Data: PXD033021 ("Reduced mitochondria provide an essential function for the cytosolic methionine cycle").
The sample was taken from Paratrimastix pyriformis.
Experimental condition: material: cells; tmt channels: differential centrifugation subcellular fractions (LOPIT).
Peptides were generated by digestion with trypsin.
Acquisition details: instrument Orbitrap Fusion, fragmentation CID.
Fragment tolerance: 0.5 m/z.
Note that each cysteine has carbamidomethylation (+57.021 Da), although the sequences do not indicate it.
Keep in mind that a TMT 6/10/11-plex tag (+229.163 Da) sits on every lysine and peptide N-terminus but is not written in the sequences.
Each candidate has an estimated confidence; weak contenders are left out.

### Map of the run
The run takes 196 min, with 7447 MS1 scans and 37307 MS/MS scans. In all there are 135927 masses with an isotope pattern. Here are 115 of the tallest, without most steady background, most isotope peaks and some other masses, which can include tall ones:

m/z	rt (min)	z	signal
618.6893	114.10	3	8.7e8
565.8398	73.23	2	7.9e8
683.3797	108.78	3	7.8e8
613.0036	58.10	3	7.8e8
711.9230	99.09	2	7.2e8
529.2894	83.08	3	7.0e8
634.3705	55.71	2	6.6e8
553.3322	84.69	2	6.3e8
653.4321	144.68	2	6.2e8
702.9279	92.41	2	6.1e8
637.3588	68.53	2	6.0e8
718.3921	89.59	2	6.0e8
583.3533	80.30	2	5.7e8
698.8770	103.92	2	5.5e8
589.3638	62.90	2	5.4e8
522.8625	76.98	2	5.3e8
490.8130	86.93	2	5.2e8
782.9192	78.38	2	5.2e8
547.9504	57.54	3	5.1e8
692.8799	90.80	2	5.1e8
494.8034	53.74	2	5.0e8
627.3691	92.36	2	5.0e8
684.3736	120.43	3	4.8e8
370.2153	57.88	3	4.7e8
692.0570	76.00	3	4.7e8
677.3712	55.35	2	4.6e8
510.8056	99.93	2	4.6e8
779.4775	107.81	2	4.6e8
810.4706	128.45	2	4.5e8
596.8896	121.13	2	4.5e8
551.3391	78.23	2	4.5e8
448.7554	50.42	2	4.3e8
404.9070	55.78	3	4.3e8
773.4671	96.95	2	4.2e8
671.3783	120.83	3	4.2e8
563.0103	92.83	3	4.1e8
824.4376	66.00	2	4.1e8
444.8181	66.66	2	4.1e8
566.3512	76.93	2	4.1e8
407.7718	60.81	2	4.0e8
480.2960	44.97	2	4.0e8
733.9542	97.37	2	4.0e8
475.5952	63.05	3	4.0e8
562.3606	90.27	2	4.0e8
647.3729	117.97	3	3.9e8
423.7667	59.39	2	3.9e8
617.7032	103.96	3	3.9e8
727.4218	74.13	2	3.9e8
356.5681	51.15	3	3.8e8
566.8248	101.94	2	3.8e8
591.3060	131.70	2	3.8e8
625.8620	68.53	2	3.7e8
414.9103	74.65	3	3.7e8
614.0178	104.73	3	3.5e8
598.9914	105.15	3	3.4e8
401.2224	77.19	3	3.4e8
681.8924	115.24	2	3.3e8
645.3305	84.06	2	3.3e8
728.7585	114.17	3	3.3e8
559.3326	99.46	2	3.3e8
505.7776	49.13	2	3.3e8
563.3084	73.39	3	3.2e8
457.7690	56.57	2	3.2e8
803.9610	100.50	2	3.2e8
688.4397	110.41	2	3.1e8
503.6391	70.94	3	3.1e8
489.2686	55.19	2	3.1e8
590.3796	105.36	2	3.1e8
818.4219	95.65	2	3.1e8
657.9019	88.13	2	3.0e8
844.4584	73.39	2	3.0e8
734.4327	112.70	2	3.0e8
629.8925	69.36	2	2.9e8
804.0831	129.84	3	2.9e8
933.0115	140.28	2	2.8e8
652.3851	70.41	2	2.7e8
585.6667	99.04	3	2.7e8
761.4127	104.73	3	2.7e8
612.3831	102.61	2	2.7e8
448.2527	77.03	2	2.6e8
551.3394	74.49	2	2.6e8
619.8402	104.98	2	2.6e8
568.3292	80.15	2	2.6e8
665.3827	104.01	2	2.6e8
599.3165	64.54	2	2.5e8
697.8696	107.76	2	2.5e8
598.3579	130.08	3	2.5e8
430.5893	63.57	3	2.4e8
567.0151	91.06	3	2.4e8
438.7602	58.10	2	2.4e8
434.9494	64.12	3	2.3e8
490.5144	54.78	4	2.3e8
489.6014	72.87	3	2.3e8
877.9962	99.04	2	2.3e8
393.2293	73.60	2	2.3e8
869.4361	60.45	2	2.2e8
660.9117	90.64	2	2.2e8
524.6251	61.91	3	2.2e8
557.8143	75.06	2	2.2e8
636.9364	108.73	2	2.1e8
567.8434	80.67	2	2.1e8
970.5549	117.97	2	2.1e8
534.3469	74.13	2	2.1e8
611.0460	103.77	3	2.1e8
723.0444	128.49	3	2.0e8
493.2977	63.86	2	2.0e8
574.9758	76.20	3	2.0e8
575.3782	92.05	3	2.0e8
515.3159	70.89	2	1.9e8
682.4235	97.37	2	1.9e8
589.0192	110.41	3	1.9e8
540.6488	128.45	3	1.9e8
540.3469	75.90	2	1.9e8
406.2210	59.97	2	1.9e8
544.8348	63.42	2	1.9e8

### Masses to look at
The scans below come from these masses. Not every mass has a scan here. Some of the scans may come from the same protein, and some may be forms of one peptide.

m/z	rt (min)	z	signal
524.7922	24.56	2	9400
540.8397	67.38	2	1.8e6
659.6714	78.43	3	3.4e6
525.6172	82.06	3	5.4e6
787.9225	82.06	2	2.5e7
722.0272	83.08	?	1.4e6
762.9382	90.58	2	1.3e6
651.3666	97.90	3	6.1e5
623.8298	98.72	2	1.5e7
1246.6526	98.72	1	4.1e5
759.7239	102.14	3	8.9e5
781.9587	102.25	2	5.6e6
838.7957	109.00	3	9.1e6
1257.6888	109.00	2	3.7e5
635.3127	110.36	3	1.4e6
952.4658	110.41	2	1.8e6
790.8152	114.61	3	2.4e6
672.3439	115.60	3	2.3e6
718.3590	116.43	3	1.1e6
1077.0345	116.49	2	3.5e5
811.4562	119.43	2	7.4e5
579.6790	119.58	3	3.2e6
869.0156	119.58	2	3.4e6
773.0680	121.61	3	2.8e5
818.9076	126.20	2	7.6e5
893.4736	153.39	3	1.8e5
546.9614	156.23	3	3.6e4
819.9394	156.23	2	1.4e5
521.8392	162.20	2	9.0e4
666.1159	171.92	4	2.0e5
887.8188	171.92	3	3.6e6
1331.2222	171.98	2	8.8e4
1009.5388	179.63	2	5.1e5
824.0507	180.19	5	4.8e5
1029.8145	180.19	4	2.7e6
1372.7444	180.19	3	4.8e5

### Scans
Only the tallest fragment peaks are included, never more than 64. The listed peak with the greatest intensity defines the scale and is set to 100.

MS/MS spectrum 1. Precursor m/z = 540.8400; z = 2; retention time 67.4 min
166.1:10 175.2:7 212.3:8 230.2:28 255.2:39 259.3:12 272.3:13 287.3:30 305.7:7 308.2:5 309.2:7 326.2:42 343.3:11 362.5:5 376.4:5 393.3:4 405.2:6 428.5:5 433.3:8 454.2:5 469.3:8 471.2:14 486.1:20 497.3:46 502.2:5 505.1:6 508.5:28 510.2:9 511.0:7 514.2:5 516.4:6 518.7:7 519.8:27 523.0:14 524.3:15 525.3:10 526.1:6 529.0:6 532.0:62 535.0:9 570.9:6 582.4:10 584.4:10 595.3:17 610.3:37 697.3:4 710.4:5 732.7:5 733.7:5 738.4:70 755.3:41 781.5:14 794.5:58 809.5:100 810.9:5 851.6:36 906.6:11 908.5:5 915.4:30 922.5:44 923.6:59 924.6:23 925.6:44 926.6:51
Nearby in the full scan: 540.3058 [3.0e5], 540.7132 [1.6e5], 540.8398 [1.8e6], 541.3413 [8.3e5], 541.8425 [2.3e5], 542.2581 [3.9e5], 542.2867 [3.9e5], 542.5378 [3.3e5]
Annotation: 175.2: y1 +R, 272.3: y2 +P, 343.3: y3 +A, 471.2: y4 +Q, 584.4: y5 +I, 794.5: y7 +PI, 287.3: b1 +G, 497.3: b3 +PI, 610.3: b4 +I, 738.4: b5 +Q, 809.5: b6 +A, 906.6: b7 +P, 326.2: y3-NH3, 454.2: y4-NH3, 259.3: a1, 469.3: a3, 582.4: a4, 781.5: a6, 532.0: prec-H2O(2+)
Assignment: GPIIQAPR - secure, 99%
Protein: Flagellar associated protein (PAPYR_4314, A0ABQ8UMR4)

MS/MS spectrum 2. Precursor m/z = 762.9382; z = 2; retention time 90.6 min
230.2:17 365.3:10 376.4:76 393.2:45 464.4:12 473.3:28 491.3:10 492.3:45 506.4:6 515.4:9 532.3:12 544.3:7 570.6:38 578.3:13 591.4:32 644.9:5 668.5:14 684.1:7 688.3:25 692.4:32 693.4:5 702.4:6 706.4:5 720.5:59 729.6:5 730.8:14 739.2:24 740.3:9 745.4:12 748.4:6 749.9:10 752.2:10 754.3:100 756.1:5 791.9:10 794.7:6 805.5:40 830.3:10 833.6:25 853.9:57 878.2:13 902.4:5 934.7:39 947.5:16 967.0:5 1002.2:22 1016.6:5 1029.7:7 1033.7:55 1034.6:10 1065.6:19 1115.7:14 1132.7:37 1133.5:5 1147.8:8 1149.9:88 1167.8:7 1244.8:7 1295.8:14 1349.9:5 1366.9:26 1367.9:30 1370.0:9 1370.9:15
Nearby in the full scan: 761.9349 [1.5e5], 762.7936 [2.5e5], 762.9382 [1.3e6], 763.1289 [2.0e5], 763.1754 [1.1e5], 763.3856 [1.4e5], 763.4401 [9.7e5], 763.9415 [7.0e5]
Annotation: 376.4: y1 +K, 491.3: y2 +D, 578.3: y3 +S, 692.4: y4 +N, 805.5: y5 +L, 934.7: y6 +E, 1033.7: y7 +V, 1132.7: y8 +V, 393.2: b1 +Y, 492.3: b2 +V, 591.4: b3 +V, 720.5: b4 +E, 833.6: b5 +L, 947.5: b6 +N, 473.3: y2-H2O, 1115.7: y8-NH3, 702.4: b4-H2O, 365.3: a1, 464.4: a2, 754.3: prec-H2O(2+), 693.4: y4 13C, 1133.5: y8 13C
Assignment: YVVELNSDK - secure, 99%
Protein: Tenascin (PAPYR_951, A0ABQ8UT77)

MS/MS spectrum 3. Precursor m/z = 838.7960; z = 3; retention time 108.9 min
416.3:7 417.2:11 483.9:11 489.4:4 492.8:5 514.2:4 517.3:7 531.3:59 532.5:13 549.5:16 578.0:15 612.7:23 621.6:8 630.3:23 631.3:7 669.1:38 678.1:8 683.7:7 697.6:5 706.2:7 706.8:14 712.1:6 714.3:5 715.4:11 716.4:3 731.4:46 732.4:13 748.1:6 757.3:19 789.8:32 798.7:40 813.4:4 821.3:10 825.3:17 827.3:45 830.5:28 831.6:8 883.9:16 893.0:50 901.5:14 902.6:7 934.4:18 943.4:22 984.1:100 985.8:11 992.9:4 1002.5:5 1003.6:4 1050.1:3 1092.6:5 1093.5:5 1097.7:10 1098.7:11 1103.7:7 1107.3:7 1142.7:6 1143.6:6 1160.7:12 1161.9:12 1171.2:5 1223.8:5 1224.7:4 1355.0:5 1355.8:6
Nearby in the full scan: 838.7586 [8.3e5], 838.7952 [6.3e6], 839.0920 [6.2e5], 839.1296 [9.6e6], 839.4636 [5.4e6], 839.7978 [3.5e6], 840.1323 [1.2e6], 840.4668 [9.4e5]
Annotation: 417.2: y3 +NQR, 531.3: y4 +N, 630.3: y5 +V, 731.4: y6 +T, 830.5: y7 +V, 901.5: y8 +A, 1002.5: y9 +T, 1103.7: y10 +T, 1160.7: y11 +G, 416.3: b2 +SV, 517.3: b3 +T, 715.4: b5 +PT, 1097.7: b9, 549.5: b9(2+), 578.0: b10(2+) +G, 621.6: b11(2+) +S, 678.1: b12(2+) +I, 706.8: b13(2+) +G, 893.0: b17(2+), 943.4: b18(2+) +T, 612.7: b11-H2O(2+), 669.1: b12-H2O(2+), 748.1: b14-H2O(2+), 798.7: b15-H2O(2+), 1161.9: b22-H2O(2+), 489.4: a3, 757.3: b14(2+) or y15-H2O(2+), 532.5: y4 13C, 631.3: y5 13C, 716.4: b5 13C, 732.4: y6 13C, 831.6: y7 13C, 902.6: y8 13C, 1003.6: y9 13C
Assignment: SVTPTPTALGSIGTTAVTVNNQR - secure, 99%
Protein: Tenascin (PAPYR_951, A0ABQ8UT77)

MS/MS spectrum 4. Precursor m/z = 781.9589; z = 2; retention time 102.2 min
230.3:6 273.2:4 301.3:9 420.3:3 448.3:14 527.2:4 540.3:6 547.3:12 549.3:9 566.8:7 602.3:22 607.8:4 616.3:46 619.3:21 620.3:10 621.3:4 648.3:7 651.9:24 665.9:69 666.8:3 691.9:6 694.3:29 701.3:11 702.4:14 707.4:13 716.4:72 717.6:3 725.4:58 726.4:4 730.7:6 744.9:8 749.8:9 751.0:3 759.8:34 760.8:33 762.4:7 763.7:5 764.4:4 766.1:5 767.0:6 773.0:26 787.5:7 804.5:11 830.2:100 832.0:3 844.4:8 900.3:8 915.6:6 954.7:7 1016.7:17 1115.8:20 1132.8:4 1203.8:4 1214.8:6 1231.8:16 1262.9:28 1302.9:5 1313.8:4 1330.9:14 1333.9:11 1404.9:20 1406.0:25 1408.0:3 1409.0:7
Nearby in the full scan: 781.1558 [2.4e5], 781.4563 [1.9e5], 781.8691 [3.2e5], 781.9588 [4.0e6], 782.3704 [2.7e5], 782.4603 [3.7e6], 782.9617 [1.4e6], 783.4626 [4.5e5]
Annotation: 759.8: y8, 915.6: y9 +R, 1016.7: y10 +T, 1115.8: y11 +V, 1262.9: y12 +F, 301.3: b1 +A, 448.3: b2 +F, 547.3: b3 +V, 804.5: b5 +TR, 1132.8: b9, 1231.8: b10 +V, 616.3: b10(2+), 1330.9: b11 +V, 665.9: b11(2+), 716.4: b12(2+) +T, 787.5: b5-NH3, 1214.8: b10-NH3, 1313.8: b11-NH3, 273.2: a1, 420.3: a2, 1203.8: a10, 1302.9: a11, 773.0: prec-H2O(2+)
Assignment: AFVTRPSSGVVTL - secure, 99%
Protein: Tenascin (PAPYR_951, A0ABQ8UT77)

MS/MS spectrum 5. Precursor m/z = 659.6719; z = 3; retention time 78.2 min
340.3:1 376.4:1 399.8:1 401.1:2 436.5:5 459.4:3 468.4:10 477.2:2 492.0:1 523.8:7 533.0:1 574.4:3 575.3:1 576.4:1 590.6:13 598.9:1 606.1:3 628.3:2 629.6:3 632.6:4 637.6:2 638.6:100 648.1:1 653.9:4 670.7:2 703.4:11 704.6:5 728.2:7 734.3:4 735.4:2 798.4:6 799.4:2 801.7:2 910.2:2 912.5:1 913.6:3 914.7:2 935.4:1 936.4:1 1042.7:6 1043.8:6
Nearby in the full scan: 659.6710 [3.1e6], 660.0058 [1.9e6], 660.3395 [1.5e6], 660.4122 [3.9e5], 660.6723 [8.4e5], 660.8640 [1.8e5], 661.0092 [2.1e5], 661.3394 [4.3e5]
Annotation: 798.4: y4, 468.4: y5(2+) +H, 703.4: b4, 913.6: b6 +PI, 1042.7: b7 +E, 590.6: b8(2+) +H, 670.7: b9(2+) +C, 728.2: b10(2+) +D, 523.8: y6-H2O(2+), 653.9: prec-H2O(3+), 799.4: y4 13C, 914.7: b6 13C
Assignment: SCIIPIEHCDM(ox)K - secure, 99%
Protein: Tenascin (PAPYR_951, A0ABQ8UT77)

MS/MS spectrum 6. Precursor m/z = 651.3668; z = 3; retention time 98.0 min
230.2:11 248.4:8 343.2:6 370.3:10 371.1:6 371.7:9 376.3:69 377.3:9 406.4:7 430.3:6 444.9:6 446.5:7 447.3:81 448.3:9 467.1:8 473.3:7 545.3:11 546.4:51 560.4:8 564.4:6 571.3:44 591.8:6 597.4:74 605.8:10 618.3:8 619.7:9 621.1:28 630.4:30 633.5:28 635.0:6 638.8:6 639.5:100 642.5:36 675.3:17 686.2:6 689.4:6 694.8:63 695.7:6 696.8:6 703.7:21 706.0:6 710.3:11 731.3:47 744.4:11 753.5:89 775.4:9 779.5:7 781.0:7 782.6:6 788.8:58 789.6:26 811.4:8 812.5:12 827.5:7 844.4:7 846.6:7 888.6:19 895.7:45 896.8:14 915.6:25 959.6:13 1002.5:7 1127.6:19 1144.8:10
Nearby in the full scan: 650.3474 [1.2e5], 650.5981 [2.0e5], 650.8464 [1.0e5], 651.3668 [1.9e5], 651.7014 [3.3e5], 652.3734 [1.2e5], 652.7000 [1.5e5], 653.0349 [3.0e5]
Annotation: 376.3: y1 +K, 447.3: y2 +A, 546.4: y3 +V, 888.6: b6, 473.3: b7(2+) +G, 1002.5: b8 +G, 545.3: b9(2+) +S, 753.5: b13(2+), 430.3: y2-NH3, 779.5: y14-H2O(2+), 744.4: b13-H2O(2+), 406.4: a2, 630.4: b11-H2O(2+) or y11-H2O(2+), 639.5: y11(2+) or b11(2+), 675.3: y4 or b4, 703.7: y12(2+) or b12(2+), 788.8: y14(2+) or b14(2+), 448.3: y2 13C
Assignment: FGLQNVGGSSTEVAK - secure, 99%
Protein: Tenascin (PAPYR_951, A0ABQ8UT77)

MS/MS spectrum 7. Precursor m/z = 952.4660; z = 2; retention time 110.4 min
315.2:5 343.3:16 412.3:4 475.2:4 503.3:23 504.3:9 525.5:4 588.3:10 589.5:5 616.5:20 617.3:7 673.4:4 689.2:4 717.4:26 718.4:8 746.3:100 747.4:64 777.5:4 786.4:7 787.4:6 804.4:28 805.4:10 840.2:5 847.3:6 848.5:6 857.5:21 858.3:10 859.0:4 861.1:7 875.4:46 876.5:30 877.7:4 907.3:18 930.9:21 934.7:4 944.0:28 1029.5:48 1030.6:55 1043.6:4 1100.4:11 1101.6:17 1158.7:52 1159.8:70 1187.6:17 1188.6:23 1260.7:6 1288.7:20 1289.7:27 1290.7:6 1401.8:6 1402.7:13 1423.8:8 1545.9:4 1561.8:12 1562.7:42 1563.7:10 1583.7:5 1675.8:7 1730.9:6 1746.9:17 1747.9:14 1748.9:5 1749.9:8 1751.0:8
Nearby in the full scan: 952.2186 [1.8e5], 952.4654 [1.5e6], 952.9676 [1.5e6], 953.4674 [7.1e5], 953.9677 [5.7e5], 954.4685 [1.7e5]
Annotation: 746.3: y5, 1029.5: y8 +PAD, 1100.4: y9 +A, 1187.6: y10 +S, 1288.7: y11 +T, 1401.8: y12 +L, 1561.8: y13 +C, 343.3: b1 +I, 503.3: b2 +C, 616.5: b3 +L, 717.4: b4 +T, 804.4: b5 +S, 875.4: b6 +A, 1043.6: b8 +PA, 1158.7: b9 +D, 786.4: b5-H2O, 857.5: b6-H2O, 315.2: a1, 475.2: a2, 588.3: a3, 504.3: b2 13C, 617.3: b3 13C, 718.4: b4 13C, 805.4: b5 13C, 858.3: b6-H2O 13C, 876.5: b6 13C
Assignment: ICLTSAPADTYCFR - secure, 99%
Protein: Uncharacterized protein (PAPYR_8306, A0ABQ8UAZ4)

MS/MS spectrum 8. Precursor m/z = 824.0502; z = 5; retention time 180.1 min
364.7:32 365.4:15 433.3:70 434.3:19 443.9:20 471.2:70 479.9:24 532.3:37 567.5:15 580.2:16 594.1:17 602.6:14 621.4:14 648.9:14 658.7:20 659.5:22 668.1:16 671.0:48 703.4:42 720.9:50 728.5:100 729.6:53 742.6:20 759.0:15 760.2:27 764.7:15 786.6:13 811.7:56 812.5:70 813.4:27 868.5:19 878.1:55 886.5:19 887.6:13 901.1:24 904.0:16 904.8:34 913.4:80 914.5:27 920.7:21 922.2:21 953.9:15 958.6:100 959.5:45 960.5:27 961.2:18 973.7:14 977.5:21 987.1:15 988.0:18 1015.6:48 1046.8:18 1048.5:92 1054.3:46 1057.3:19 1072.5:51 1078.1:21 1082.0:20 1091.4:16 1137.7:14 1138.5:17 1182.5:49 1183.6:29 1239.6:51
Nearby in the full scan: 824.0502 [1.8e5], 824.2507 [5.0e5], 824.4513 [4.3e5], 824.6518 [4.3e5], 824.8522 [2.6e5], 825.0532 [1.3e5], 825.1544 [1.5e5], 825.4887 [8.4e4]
Annotation: 433.3: y2 +GK, 532.3: y3 +V, 728.5: y5 +PV, 364.7: y5(2+), 886.5: y7 +GT, 443.9: y7(2+), 471.2: b2 +IQ, 958.6: b7, 1182.5: b20(2+), 868.5: y7-H2O, 1137.7: b19-H2O(2+), 434.3: y2 13C, 729.6: y5 13C, 887.6: y7 13C, 959.5: b7 13C
Assignment: IQPSSSEPWVDYSITATSLAIPDAVALTSGTPVVGK - probable, 90%
Protein: Tenascin (PAPYR_951, A0ABQ8UT77)

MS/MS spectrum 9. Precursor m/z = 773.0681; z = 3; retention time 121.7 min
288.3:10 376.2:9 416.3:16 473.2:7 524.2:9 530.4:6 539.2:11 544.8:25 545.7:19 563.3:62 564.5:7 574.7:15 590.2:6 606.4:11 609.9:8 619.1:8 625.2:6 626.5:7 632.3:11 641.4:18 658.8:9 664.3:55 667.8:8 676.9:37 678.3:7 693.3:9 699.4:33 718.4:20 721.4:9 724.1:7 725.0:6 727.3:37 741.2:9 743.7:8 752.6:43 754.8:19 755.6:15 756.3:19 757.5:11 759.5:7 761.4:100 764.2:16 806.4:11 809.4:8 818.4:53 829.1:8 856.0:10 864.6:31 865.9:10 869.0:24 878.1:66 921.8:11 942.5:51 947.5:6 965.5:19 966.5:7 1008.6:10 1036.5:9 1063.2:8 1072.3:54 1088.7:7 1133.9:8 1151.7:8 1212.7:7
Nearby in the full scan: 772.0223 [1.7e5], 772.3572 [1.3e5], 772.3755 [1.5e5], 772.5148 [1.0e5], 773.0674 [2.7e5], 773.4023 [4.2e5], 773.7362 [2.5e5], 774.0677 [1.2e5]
Annotation: 288.3: y2 +IR, 416.3: y3 +Q, 563.3: y4 +F, 664.3: y5 +T, 864.6: y7 +SL, 965.5: y8 +T, 1036.5: y9 +A, 1151.7: y10 +D, 756.3: y14(2+), 693.3: b4, 806.4: b5 +L, 1008.6: b7 +DS, 641.4: b10(2+) +SAD, 676.9: b11(2+) +A, 727.3: b12(2+) +T, 878.1: b15(2+) +SLT, 1072.3: b18(2+) +FQI, 759.5: y6-H2O, 947.5: y8-H2O, 632.3: b10-H2O(2+), 667.8: b11-H2O(2+), 718.4: b12-H2O(2+), 818.4: b14-H2O(2+), 869.0: b15-H2O(2+), 942.5: b16-H2O(2+), 1063.2: b18-H2O(2+), 966.5: y8 13C
Assignment: YQATLDSSADATSLTFQIR - secure, 99%
Protein: Tenascin (PAPYR_951, A0ABQ8UT77)

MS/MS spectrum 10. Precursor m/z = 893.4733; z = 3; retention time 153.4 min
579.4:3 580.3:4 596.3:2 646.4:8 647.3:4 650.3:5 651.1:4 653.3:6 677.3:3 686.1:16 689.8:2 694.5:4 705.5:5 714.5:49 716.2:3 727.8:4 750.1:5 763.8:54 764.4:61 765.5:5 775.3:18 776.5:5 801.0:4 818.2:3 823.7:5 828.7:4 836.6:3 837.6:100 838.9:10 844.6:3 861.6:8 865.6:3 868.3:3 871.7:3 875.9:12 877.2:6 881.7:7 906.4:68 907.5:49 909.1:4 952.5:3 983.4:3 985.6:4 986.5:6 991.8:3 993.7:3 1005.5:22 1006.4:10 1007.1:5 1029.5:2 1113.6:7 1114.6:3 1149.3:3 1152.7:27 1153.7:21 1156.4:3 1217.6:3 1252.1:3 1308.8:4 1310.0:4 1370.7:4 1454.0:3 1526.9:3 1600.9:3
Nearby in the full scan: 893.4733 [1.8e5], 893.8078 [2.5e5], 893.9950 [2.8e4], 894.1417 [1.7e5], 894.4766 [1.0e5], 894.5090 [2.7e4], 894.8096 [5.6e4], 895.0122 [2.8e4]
Annotation: 579.4: y5, 906.4: y8 +PDD, 1005.5: y9 +V, 1308.8: y12 +GVF, 952.5: y18(2+), 646.4: b4, 985.6: b7 +EPI, 1113.6: b8 +Q, 1370.7: b11 +GEA, 686.1: b11(2+), 714.5: b12(2+) +G, 1526.9: b13 +V, 763.8: b13(2+), 837.6: b14(2+) +F, 775.3: b5 or y15-NH3(2+), 838.9: y16-NH3(2+) or y16-H2O(2+), 1152.7: b9-H2O or y10, 647.3: b4 13C, 907.5: y8 13C, 1006.4: y9 13C, 1114.6: b8 13C
Assignment: GFLVEPIQGEAGVFVPDDGYLAR - secure, 99%
Protein: Ornithine aminotransferase (PAPYR_2291, A0ABQ8URU6)

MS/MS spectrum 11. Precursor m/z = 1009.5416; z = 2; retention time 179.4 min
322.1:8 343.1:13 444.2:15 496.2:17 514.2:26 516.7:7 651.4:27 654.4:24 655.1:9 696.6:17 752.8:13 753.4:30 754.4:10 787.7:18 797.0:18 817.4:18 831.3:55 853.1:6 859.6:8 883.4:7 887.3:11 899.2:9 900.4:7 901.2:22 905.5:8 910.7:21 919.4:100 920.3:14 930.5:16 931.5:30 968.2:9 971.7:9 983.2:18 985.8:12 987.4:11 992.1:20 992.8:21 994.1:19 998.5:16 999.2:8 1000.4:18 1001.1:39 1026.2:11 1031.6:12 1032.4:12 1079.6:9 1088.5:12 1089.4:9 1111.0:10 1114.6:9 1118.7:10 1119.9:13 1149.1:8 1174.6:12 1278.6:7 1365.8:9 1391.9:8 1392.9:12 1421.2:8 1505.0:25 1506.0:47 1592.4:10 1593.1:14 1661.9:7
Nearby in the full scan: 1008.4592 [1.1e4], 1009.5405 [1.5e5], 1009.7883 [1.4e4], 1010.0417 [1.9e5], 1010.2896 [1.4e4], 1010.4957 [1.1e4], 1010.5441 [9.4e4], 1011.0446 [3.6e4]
Annotation: 514.2: y5, 987.4: y9, 1088.5: y10 +T, 343.1: b1 +I, 444.2: b2 +T, 654.4: b4 +PI, 817.4: b5 +Y, 930.5: b6 +L, 1031.6: b7 +T, 1118.7: b8 +S, 1278.6: b9 +C, 1391.9: b10 +L, 322.1: y3-H2O, 496.2: y5-H2O, 1661.9: b13-NH3, 1000.4: prec-H2O(2+), 1089.4: y10 13C
Assignment: ITPIYLTSCLLSSGTY - secure, 99%
Protein: Tenascin (PAPYR_951, A0ABQ8UT77)

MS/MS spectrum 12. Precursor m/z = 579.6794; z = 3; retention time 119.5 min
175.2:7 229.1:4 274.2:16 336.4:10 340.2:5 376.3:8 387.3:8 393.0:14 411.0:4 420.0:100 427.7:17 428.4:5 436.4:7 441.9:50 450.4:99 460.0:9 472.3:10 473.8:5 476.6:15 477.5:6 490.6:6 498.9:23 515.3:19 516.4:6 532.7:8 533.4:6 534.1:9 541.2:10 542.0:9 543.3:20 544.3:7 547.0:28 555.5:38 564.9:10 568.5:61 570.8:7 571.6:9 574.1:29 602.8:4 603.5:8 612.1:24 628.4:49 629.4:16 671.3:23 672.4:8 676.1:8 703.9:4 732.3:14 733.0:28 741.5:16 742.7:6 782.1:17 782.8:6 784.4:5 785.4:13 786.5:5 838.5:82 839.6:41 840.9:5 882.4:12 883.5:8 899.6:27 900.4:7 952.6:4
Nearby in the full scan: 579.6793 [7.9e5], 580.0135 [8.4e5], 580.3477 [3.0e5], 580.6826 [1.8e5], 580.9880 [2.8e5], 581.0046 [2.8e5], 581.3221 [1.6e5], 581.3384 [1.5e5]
Annotation: 175.2: y1 +R, 274.2: y2 +V, 387.3: y3 +L, 515.3: y4 +Q, 628.4: y5 +I, 741.5: y6 +I, 838.5: y7 +P, 420.0: y7(2+), 952.6: y8 +N, 534.1: y9(2+) +N, 472.3: b2 +EI, 543.3: b3 +A, 671.3: b4 +Q, 336.4: b4(2+), 785.4: b5 +N, 899.6: b6 +N, 450.4: b6(2+), 498.9: b7(2+) +P, 555.5: b8(2+) +I, 612.1: b9(2+) +I, 732.3: b11(2+) +QL, 782.1: b12(2+) +V, 882.4: b6-NH3, 516.4: y4 13C, 544.3: b3 13C, 629.4: y5 13C, 672.4: b4 13C, 742.7: y6 13C, 786.5: b5 13C, 839.6: y7 13C, 883.5: b6-NH3 13C, 900.4: b6 13C
Assignment: EIAQNNPIIQLVR - secure, 99%
Protein: Ornithine aminotransferase (PAPYR_2291, A0ABQ8URU6)

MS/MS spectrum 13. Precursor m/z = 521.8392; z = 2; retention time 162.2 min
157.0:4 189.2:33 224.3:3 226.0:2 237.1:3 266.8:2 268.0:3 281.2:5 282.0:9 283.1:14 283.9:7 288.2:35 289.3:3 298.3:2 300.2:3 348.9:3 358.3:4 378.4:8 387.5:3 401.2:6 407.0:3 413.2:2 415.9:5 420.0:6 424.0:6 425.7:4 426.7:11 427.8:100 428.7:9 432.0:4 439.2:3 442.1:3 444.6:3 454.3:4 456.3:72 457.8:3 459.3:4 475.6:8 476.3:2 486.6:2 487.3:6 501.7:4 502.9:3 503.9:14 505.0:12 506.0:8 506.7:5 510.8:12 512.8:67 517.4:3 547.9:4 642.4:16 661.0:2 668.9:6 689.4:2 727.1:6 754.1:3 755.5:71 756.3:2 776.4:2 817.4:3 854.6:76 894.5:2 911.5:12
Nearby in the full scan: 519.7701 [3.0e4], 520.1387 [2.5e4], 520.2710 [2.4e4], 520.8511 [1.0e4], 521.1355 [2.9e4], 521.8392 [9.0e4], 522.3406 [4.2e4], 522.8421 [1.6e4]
Annotation: 189.2: y2 +GL, 288.2: y3 +V, 456.3: b2 +LI, 642.4: b4 +GE, 755.5: b5 +I, 854.6: b6 +V, 911.5: b7 +G, 512.8: prec-H2O(2+)
Assignment: LIGEIVGL - favoured, 70%
Protein: Group XV phospholipase A2 (PAPYR_6441, A0ABQ8UMD3), if the peptide is right

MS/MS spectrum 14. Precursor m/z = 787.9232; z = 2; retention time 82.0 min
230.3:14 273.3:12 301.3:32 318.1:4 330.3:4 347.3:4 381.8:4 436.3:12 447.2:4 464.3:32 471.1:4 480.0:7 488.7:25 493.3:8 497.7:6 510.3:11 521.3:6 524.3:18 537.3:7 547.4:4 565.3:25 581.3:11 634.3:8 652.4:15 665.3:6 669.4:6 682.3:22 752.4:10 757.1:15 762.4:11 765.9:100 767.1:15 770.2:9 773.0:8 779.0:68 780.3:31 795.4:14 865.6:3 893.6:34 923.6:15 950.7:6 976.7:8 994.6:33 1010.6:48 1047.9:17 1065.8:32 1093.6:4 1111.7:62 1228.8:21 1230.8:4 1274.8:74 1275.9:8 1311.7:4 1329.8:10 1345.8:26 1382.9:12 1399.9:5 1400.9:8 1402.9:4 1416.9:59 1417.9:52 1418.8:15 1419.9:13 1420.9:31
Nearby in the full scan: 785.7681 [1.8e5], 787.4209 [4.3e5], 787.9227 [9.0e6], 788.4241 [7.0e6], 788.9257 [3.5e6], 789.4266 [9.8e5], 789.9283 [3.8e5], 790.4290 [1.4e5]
Annotation: 347.3: y3 +TAR, 510.3: y4 +Y, 581.3: y5 +A, 682.3: y6 +T, 795.4: y7 +L, 923.6: y8 +Q, 1010.6: y9 +S, 1111.7: y10 +T, 1274.8: y11 +Y, 301.3: b1 +A, 464.3: b2 +Y, 565.3: b3 +T, 652.4: b4 +S, 780.3: b5 +Q, 893.6: b6 +L, 994.6: b7 +T, 1065.8: b8 +A, 1228.8: b9 +Y, 1329.8: b10 +T, 1400.9: b11 +A, 330.3: y3-NH3, 493.3: y4-NH3, 665.3: y6-NH3, 1093.6: y10-H2O, 547.4: b3-H2O, 634.3: b4-H2O, 762.4: b5-H2O, 976.7: b7-H2O, 1311.7: b10-H2O, 1382.9: b11-H2O, 273.3: a1, 436.3: a2, 537.3: a3, 752.4: a5, 865.6: a6, 779.0: prec-H2O(2+), 1275.9: y11 13C
Assignment: AYTSQLTAYTAR - secure, 99%
Protein: Tenascin (PAPYR_951, A0ABQ8UT77)

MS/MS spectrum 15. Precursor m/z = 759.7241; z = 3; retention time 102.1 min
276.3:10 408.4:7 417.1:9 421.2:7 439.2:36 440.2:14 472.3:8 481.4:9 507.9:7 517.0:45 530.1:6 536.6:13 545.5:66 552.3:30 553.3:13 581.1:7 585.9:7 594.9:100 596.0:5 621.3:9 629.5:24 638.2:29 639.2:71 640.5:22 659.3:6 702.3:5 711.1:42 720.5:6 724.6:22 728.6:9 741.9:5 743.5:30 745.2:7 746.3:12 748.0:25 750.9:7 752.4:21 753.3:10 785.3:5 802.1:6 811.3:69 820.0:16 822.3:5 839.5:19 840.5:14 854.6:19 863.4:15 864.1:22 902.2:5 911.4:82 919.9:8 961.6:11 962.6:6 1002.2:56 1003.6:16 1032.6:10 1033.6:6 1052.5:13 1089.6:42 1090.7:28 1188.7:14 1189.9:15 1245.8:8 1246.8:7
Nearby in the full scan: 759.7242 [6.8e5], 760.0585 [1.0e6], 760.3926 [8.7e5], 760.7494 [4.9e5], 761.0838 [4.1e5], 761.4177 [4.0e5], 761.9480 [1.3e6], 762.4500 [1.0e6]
Annotation: 276.3: y2 +TR, 439.2: y3 +Y, 552.3: y4 +I, 639.2: y5 +S, 752.4: y6 +L, 839.5: y7 +S, 1245.8: y11, 659.3: y12(2+) +A, 530.1: b4, 746.3: b6 +TD, 961.6: b8 +SQ, 481.4: b8(2+), 1032.6: b9 +A, 517.0: b9(2+), 545.5: b10(2+) +G, 638.2: b12(2+) +VS, 820.0: b15(2+) +YSL, 863.4: b16(2+) +S, 919.9: b17(2+) +I, 1052.5: b19(2+) +YT, 421.2: y3-H2O, 621.3: y5-H2O, 822.3: y7-NH3, 629.5: b12-H2O(2+), 711.1: b13-H2O(2+), 854.6: b16-H2O(2+), 594.9: y10(2+) or b11(2+), 1089.6: y9 or b10, 1188.7: y10 or b11, 440.2: y3 13C, 553.3: y4 13C, 753.3: y6 13C, 962.6: b8 13C, 1033.6: b9 13C, 1246.8: y11 13C
Assignment: AASATDSQAGVSYSLSIYTR - secure, 99%
Protein: Tenascin (PAPYR_951, A0ABQ8UT77)

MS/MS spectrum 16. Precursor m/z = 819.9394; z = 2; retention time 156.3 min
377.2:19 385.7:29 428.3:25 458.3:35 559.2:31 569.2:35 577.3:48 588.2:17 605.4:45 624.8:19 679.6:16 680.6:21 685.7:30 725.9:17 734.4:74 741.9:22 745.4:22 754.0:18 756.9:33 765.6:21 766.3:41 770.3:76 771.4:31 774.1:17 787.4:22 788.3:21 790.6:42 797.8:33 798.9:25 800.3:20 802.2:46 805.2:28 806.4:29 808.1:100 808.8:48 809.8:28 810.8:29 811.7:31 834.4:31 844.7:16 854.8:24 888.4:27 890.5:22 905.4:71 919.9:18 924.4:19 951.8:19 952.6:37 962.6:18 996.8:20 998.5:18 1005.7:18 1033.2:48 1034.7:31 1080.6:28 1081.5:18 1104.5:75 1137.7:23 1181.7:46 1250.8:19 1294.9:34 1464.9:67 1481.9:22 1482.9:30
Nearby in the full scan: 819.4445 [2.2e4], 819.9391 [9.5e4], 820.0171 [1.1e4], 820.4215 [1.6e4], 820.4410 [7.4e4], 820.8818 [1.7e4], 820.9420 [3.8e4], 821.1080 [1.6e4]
Annotation: 559.2: y5, 834.4: y7 +FQ, 905.4: y8 +A, 1034.7: y9 +E, 1181.7: y10 +F, 1294.9: y11 +L, 458.3: b2 +DL, 605.4: b3 +F, 734.4: b4 +E, 805.2: b5 +A, 952.6: b6 +F, 1080.6: b7 +Q, 1137.7: b8 +G, 1250.8: b9 +L, 1464.9: b11 +VD, 888.4: y8-NH3, 787.4: b5-H2O, 577.3: a3, 810.8: prec-H2O(2+), 1081.5: b7 13C
Assignment: DLFEAFQGLVDR - secure, 99%
Protein: At4g15545-like C-terminal domain-containing protein (PAPYR_3377, A0ABQ8UMF4)

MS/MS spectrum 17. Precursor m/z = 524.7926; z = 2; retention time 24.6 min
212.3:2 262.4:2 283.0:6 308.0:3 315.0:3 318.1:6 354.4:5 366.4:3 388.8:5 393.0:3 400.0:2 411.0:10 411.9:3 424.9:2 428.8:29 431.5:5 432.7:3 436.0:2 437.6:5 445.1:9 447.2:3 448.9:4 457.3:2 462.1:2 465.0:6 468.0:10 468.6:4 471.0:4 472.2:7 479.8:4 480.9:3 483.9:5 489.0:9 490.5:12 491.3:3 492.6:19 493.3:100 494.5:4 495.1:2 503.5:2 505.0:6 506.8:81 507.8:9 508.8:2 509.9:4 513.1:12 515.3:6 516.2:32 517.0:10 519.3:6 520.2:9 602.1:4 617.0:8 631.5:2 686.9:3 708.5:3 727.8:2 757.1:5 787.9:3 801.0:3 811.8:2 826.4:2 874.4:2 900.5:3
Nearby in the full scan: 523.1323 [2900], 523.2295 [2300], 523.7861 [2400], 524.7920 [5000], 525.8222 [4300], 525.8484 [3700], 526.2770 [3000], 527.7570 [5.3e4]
Annotation: no assignments
Assignment: not identified

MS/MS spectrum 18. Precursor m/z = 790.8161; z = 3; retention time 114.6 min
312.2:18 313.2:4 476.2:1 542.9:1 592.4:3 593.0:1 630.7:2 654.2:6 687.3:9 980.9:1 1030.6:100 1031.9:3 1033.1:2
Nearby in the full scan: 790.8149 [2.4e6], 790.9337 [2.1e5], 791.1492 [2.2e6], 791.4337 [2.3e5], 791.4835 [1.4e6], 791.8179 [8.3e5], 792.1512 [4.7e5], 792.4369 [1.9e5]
Annotation: 312.2: y3 +PPV, 592.4: b9(2+), 1030.6: b20(2+), 687.3: b20(3+)
Assignment: KAAAAAAAVPVGAAPAAAAVPPV - uncertain, 60%
Protein: Major facilitator superfamily (PAPYR_8572, A0ABQ8UFV2), if the peptide is right

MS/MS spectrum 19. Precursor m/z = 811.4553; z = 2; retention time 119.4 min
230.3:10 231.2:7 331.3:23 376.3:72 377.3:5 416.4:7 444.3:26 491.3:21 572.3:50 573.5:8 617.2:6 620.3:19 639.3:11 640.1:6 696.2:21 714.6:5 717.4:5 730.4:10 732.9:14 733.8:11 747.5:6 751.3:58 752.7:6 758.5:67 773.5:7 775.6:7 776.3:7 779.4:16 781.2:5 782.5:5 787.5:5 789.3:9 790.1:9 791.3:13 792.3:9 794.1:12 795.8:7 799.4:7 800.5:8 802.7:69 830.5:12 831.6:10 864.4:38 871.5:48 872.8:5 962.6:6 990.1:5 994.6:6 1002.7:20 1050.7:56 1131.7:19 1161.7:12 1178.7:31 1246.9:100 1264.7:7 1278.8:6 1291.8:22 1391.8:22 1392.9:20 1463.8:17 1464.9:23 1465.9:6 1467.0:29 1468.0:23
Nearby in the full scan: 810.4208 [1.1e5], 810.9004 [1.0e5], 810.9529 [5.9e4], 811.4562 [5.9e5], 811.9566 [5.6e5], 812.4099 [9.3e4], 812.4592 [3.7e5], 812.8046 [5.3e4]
Annotation: 376.3: y1 +K, 491.3: y2 +D, 620.3: y3 +E, 751.3: y4 +M, 864.4: y5 +I, 1050.7: y6 +W, 1178.7: y7 +Q, 1291.8: y8 +I, 331.3: b1 +T, 444.3: b2 +I, 572.3: b3 +Q, 758.5: b4 +W, 871.5: b5 +I, 1002.7: b6 +M, 1131.7: b7 +E, 1246.9: b8 +D, 1161.7: y7-NH3, 416.4: a2, 730.4: a4, 802.7: prec-H2O(2+), 377.3: y1 13C
Assignment: TIQWIMEDK - secure, 99%
Protein: Flagellar associated protein (PAPYR_4314, A0ABQ8UMR4)

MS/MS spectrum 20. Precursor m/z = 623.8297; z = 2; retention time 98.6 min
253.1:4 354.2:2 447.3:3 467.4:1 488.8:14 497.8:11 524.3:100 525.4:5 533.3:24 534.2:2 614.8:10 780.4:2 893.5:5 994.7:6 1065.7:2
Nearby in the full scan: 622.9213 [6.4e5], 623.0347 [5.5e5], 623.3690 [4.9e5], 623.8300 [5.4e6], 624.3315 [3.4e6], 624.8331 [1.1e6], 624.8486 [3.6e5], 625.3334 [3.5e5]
Against scan 14, this peptide measures about 328.19 Da lighter. Recurring here: that scan's b5, b6, b7 and b8. Shifted by that mass: that scan's y5 to 253.1 (y2 here), y6 to 354.2 (y3 here).
Annotation: 253.1: y2 +AY, 354.2: y3 +T, 780.4: b5, 893.5: b6 +L, 994.7: b7 +T, 1065.7: b8 +A, 447.3: b2-NH3, 614.8: prec-H2O(2+)
Assignment: AYTSQLTAY - probable, 90%
Protein: Tenascin (PAPYR_951, A0ABQ8UT77)

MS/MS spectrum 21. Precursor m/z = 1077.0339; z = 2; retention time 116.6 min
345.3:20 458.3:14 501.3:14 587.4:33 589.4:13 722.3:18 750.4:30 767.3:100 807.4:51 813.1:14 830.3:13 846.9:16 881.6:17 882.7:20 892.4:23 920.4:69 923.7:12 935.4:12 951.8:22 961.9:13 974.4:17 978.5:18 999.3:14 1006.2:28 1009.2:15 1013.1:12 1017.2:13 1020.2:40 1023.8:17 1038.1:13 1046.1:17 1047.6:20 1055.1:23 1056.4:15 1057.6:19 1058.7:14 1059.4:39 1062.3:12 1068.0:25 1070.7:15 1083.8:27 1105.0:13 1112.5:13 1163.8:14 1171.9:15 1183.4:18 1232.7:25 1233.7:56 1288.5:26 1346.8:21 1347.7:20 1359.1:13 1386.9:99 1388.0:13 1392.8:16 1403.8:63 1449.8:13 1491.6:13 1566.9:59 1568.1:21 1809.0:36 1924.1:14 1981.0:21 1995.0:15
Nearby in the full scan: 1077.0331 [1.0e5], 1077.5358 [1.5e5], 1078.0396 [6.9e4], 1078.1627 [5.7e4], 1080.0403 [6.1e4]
Annotation: 767.3: y6, 882.7: y7 +D, 1070.7: y9 +ST, 1233.7: y10 +Y, 1346.8: y11 +L, 1403.8: y12 +G, 1566.9: y13 +Y, 1809.0: y15 +LE, 345.3: b1 +D, 458.3: b2 +L, 587.4: b3 +E, 750.4: b4 +Y, 807.4: b5 +G, 920.4: b6 +L, 1083.8: b7 +Y, 1386.9: b10 +STD, 1068.0: prec-H2O(2+), 1347.7: y11 13C, 1388.0: b10 13C
Assignment: DLEYGLYSTDTLQYSR - secure, 99%
Protein: Uncharacterized protein (PAPYR_8306, A0ABQ8UAZ4)

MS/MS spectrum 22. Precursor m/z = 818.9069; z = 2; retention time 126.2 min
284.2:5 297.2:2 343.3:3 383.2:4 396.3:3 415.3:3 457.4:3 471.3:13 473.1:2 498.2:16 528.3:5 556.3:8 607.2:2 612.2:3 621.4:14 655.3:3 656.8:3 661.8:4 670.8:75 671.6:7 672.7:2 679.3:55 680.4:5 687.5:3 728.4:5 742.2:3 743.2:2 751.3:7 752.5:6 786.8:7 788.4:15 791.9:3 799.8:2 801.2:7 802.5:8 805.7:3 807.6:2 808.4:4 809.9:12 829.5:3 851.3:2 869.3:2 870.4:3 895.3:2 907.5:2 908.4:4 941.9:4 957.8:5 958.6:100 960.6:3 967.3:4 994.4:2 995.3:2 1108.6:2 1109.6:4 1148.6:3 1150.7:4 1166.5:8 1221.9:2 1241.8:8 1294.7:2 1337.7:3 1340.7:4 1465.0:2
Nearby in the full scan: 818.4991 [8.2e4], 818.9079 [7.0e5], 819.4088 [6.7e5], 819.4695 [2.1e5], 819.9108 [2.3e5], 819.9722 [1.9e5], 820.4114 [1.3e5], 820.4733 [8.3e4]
Annotation: 297.2: y2 +DY, 396.3: y3 +V, 679.3: y5 +PW, 808.4: y6 +E, 1166.5: y10, 1294.7: y11 +Q, 343.3: b1 +I, 471.3: b2 +Q, 655.3: b4 +PS, 829.5: b6 +SS, 958.6: b7 +E, 1340.7: b10 +PWV, 809.9: prec-H2O(2+), 680.4: y5 13C
Assignment: IQPSSSEPWVDY - secure, 99%
Protein: Tenascin (PAPYR_951, A0ABQ8UT77)

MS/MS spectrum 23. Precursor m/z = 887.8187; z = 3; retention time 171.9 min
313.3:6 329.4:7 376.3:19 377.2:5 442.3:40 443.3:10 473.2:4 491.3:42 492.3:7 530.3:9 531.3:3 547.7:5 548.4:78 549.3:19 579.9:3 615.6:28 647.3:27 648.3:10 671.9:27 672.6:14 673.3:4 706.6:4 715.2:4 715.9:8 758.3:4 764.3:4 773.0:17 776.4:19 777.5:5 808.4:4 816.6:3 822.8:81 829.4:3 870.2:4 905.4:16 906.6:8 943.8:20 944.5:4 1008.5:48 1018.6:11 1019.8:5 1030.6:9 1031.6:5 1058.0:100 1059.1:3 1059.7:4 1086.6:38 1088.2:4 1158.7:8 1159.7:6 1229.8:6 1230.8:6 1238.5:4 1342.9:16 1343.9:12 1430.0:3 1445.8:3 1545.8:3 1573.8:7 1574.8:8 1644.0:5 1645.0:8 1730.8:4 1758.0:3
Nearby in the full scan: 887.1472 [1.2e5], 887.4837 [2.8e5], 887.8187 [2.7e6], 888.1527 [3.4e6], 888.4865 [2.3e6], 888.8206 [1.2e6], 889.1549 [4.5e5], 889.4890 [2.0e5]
Annotation: 376.3: y1 +K, 491.3: y2 +D, 548.4: y3 +G, 647.3: y4 +V, 776.4: y5 +E, 905.4: y6 +E, 1018.6: y7 +L, 329.4: b1 +V, 442.3: b2 +I, 1030.6: b7, 1158.7: b8 +Q, 1229.8: b9 +A, 615.6: b9(2+), 1342.9: b10 +L, 671.9: b10(2+), 773.0: b12(2+) +SD, 1644.0: b13 +V, 822.8: b13(2+), 943.8: b15(2+) +LE, 1008.5: b16(2+) +E, 1058.0: b17(2+) +V, 473.2: y2-H2O, 530.3: y3-H2O, 706.6: b11-H2O(2+), 870.2: b14-H2O(2+), 377.2: y1 13C, 443.3: b2 13C, 492.3: y2 13C, 549.3: y3 13C, 648.3: y4 13C, 777.5: y5 13C, 906.6: y6 13C, 1019.8: y7 13C, 1031.6: b7 13C, 1159.7: b8 13C, 1343.9: b10 13C
Assignment: VIPYNDVQALSDVLEEVGDK - secure, 99%
Protein: Ornithine aminotransferase (PAPYR_2291, A0ABQ8URU6)

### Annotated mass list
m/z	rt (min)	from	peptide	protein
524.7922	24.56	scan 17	no label	-
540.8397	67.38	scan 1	GPIIQAPR	Flagellar associated protein (A0ABQ8UMR4)
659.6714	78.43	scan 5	SCIIPIEHCDM(ox)K	Tenascin (A0ABQ8UT77)
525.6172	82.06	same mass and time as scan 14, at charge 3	AYTSQLTAYTAR	Tenascin (A0ABQ8UT77)
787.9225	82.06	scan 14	AYTSQLTAYTAR	Tenascin (A0ABQ8UT77)
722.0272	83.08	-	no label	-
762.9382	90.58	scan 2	YVVELNSDK	Tenascin (A0ABQ8UT77)
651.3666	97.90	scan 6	FGLQNVGGSSTEVAK	Tenascin (A0ABQ8UT77)
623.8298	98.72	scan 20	AYTSQLTAY	Tenascin (A0ABQ8UT77)
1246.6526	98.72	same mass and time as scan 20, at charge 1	AYTSQLTAY	Tenascin (A0ABQ8UT77)
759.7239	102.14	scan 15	AASATDSQAGVSYSLSIYTR	Tenascin (A0ABQ8UT77)
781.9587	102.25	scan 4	AFVTRPSSGVVTL	Tenascin (A0ABQ8UT77)
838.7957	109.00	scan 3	SVTPTPTALGSIGTTAVTVNNQR	Tenascin (A0ABQ8UT77)
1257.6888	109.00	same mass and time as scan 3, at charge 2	SVTPTPTALGSIGTTAVTVNNQR	Tenascin (A0ABQ8UT77)
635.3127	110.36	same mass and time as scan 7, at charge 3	ICLTSAPADTYCFR	Uncharacterized protein (A0ABQ8UAZ4)
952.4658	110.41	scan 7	ICLTSAPADTYCFR	Uncharacterized protein (A0ABQ8UAZ4)
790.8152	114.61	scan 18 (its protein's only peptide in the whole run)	KAAAAAAAVPVGAAPAAAAVPPV (uncertain)	Major facilitator superfamily (A0ABQ8UFV2), if the peptide is right (rests on one peptide)
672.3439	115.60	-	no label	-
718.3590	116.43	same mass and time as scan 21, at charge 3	DLEYGLYSTDTLQYSR	Uncharacterized protein (A0ABQ8UAZ4)
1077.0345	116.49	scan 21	DLEYGLYSTDTLQYSR	Uncharacterized protein (A0ABQ8UAZ4)
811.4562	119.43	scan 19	TIQWIMEDK	Flagellar associated protein (A0ABQ8UMR4)
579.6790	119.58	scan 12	EIAQNNPIIQLVR	Ornithine aminotransferase (A0ABQ8URU6)
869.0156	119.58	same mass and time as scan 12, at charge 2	EIAQNNPIIQLVR	Ornithine aminotransferase (A0ABQ8URU6)
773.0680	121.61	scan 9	YQATLDSSADATSLTFQIR	Tenascin (A0ABQ8UT77)
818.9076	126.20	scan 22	IQPSSSEPWVDY	Tenascin (A0ABQ8UT77)
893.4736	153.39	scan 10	GFLVEPIQGEAGVFVPDDGYLAR	Ornithine aminotransferase (A0ABQ8URU6)
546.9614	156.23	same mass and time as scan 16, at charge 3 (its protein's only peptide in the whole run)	DLFEAFQGLVDR	At4g15545-like C-terminal domain-containing protein (A0ABQ8UMF4) (rests on one peptide)
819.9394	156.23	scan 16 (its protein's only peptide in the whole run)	DLFEAFQGLVDR	At4g15545-like C-terminal domain-containing protein (A0ABQ8UMF4) (rests on one peptide)
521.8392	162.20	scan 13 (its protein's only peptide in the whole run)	LIGEIVGL (uncertain)	Group XV phospholipase A2 (A0ABQ8UMD3), if the peptide is right (rests on one peptide)
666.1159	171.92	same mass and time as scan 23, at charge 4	VIPYNDVQALSDVLEEVGDK	Ornithine aminotransferase (A0ABQ8URU6)
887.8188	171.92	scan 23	VIPYNDVQALSDVLEEVGDK	Ornithine aminotransferase (A0ABQ8URU6)
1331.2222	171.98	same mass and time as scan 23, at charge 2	VIPYNDVQALSDVLEEVGDK	Ornithine aminotransferase (A0ABQ8URU6)
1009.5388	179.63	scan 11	ITPIYLTSCLLSSGTY	Tenascin (A0ABQ8UT77)
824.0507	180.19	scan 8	IQPSSSEPWVDYSITATSLAIPDAVALTSGTPVVGK	Tenascin (A0ABQ8UT77)
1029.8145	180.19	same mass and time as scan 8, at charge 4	IQPSSSEPWVDYSITATSLAIPDAVALTSGTPVVGK	Tenascin (A0ABQ8UT77)
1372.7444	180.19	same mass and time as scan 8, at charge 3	IQPSSSEPWVDYSITATSLAIPDAVALTSGTPVVGK	Tenascin (A0ABQ8UT77)

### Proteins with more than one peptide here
- Scans 1 and 19: 2 peptides of Flagellar associated protein (PAPYR_4314, A0ABQ8UMR4). These scans cover residues 136-144 and 312-319 of its 657 residues.
- Scans 2, 3, 4, 5, 6, 8, 9, 11, 14, 15, 20 and 22: 12 peptides of Tenascin (PAPYR_951, A0ABQ8UT77). These scans cover residues 65-73, 116-131, 133-147, 154-188, 263-282, 492-503, 673-691, 763-775 and 875-910 of its 3574 residues.
- Scans 7 and 21: 2 peptides of Uncharacterized protein (PAPYR_8306, A0ABQ8UAZ4). These scans cover residues 95-124 of its 642 residues.
- Scans 10, 12 and 23: 3 peptides of Ornithine aminotransferase (PAPYR_2291, A0ABQ8URU6). These scans cover residues 187-206, 209-231 and 345-357 of its 435 residues.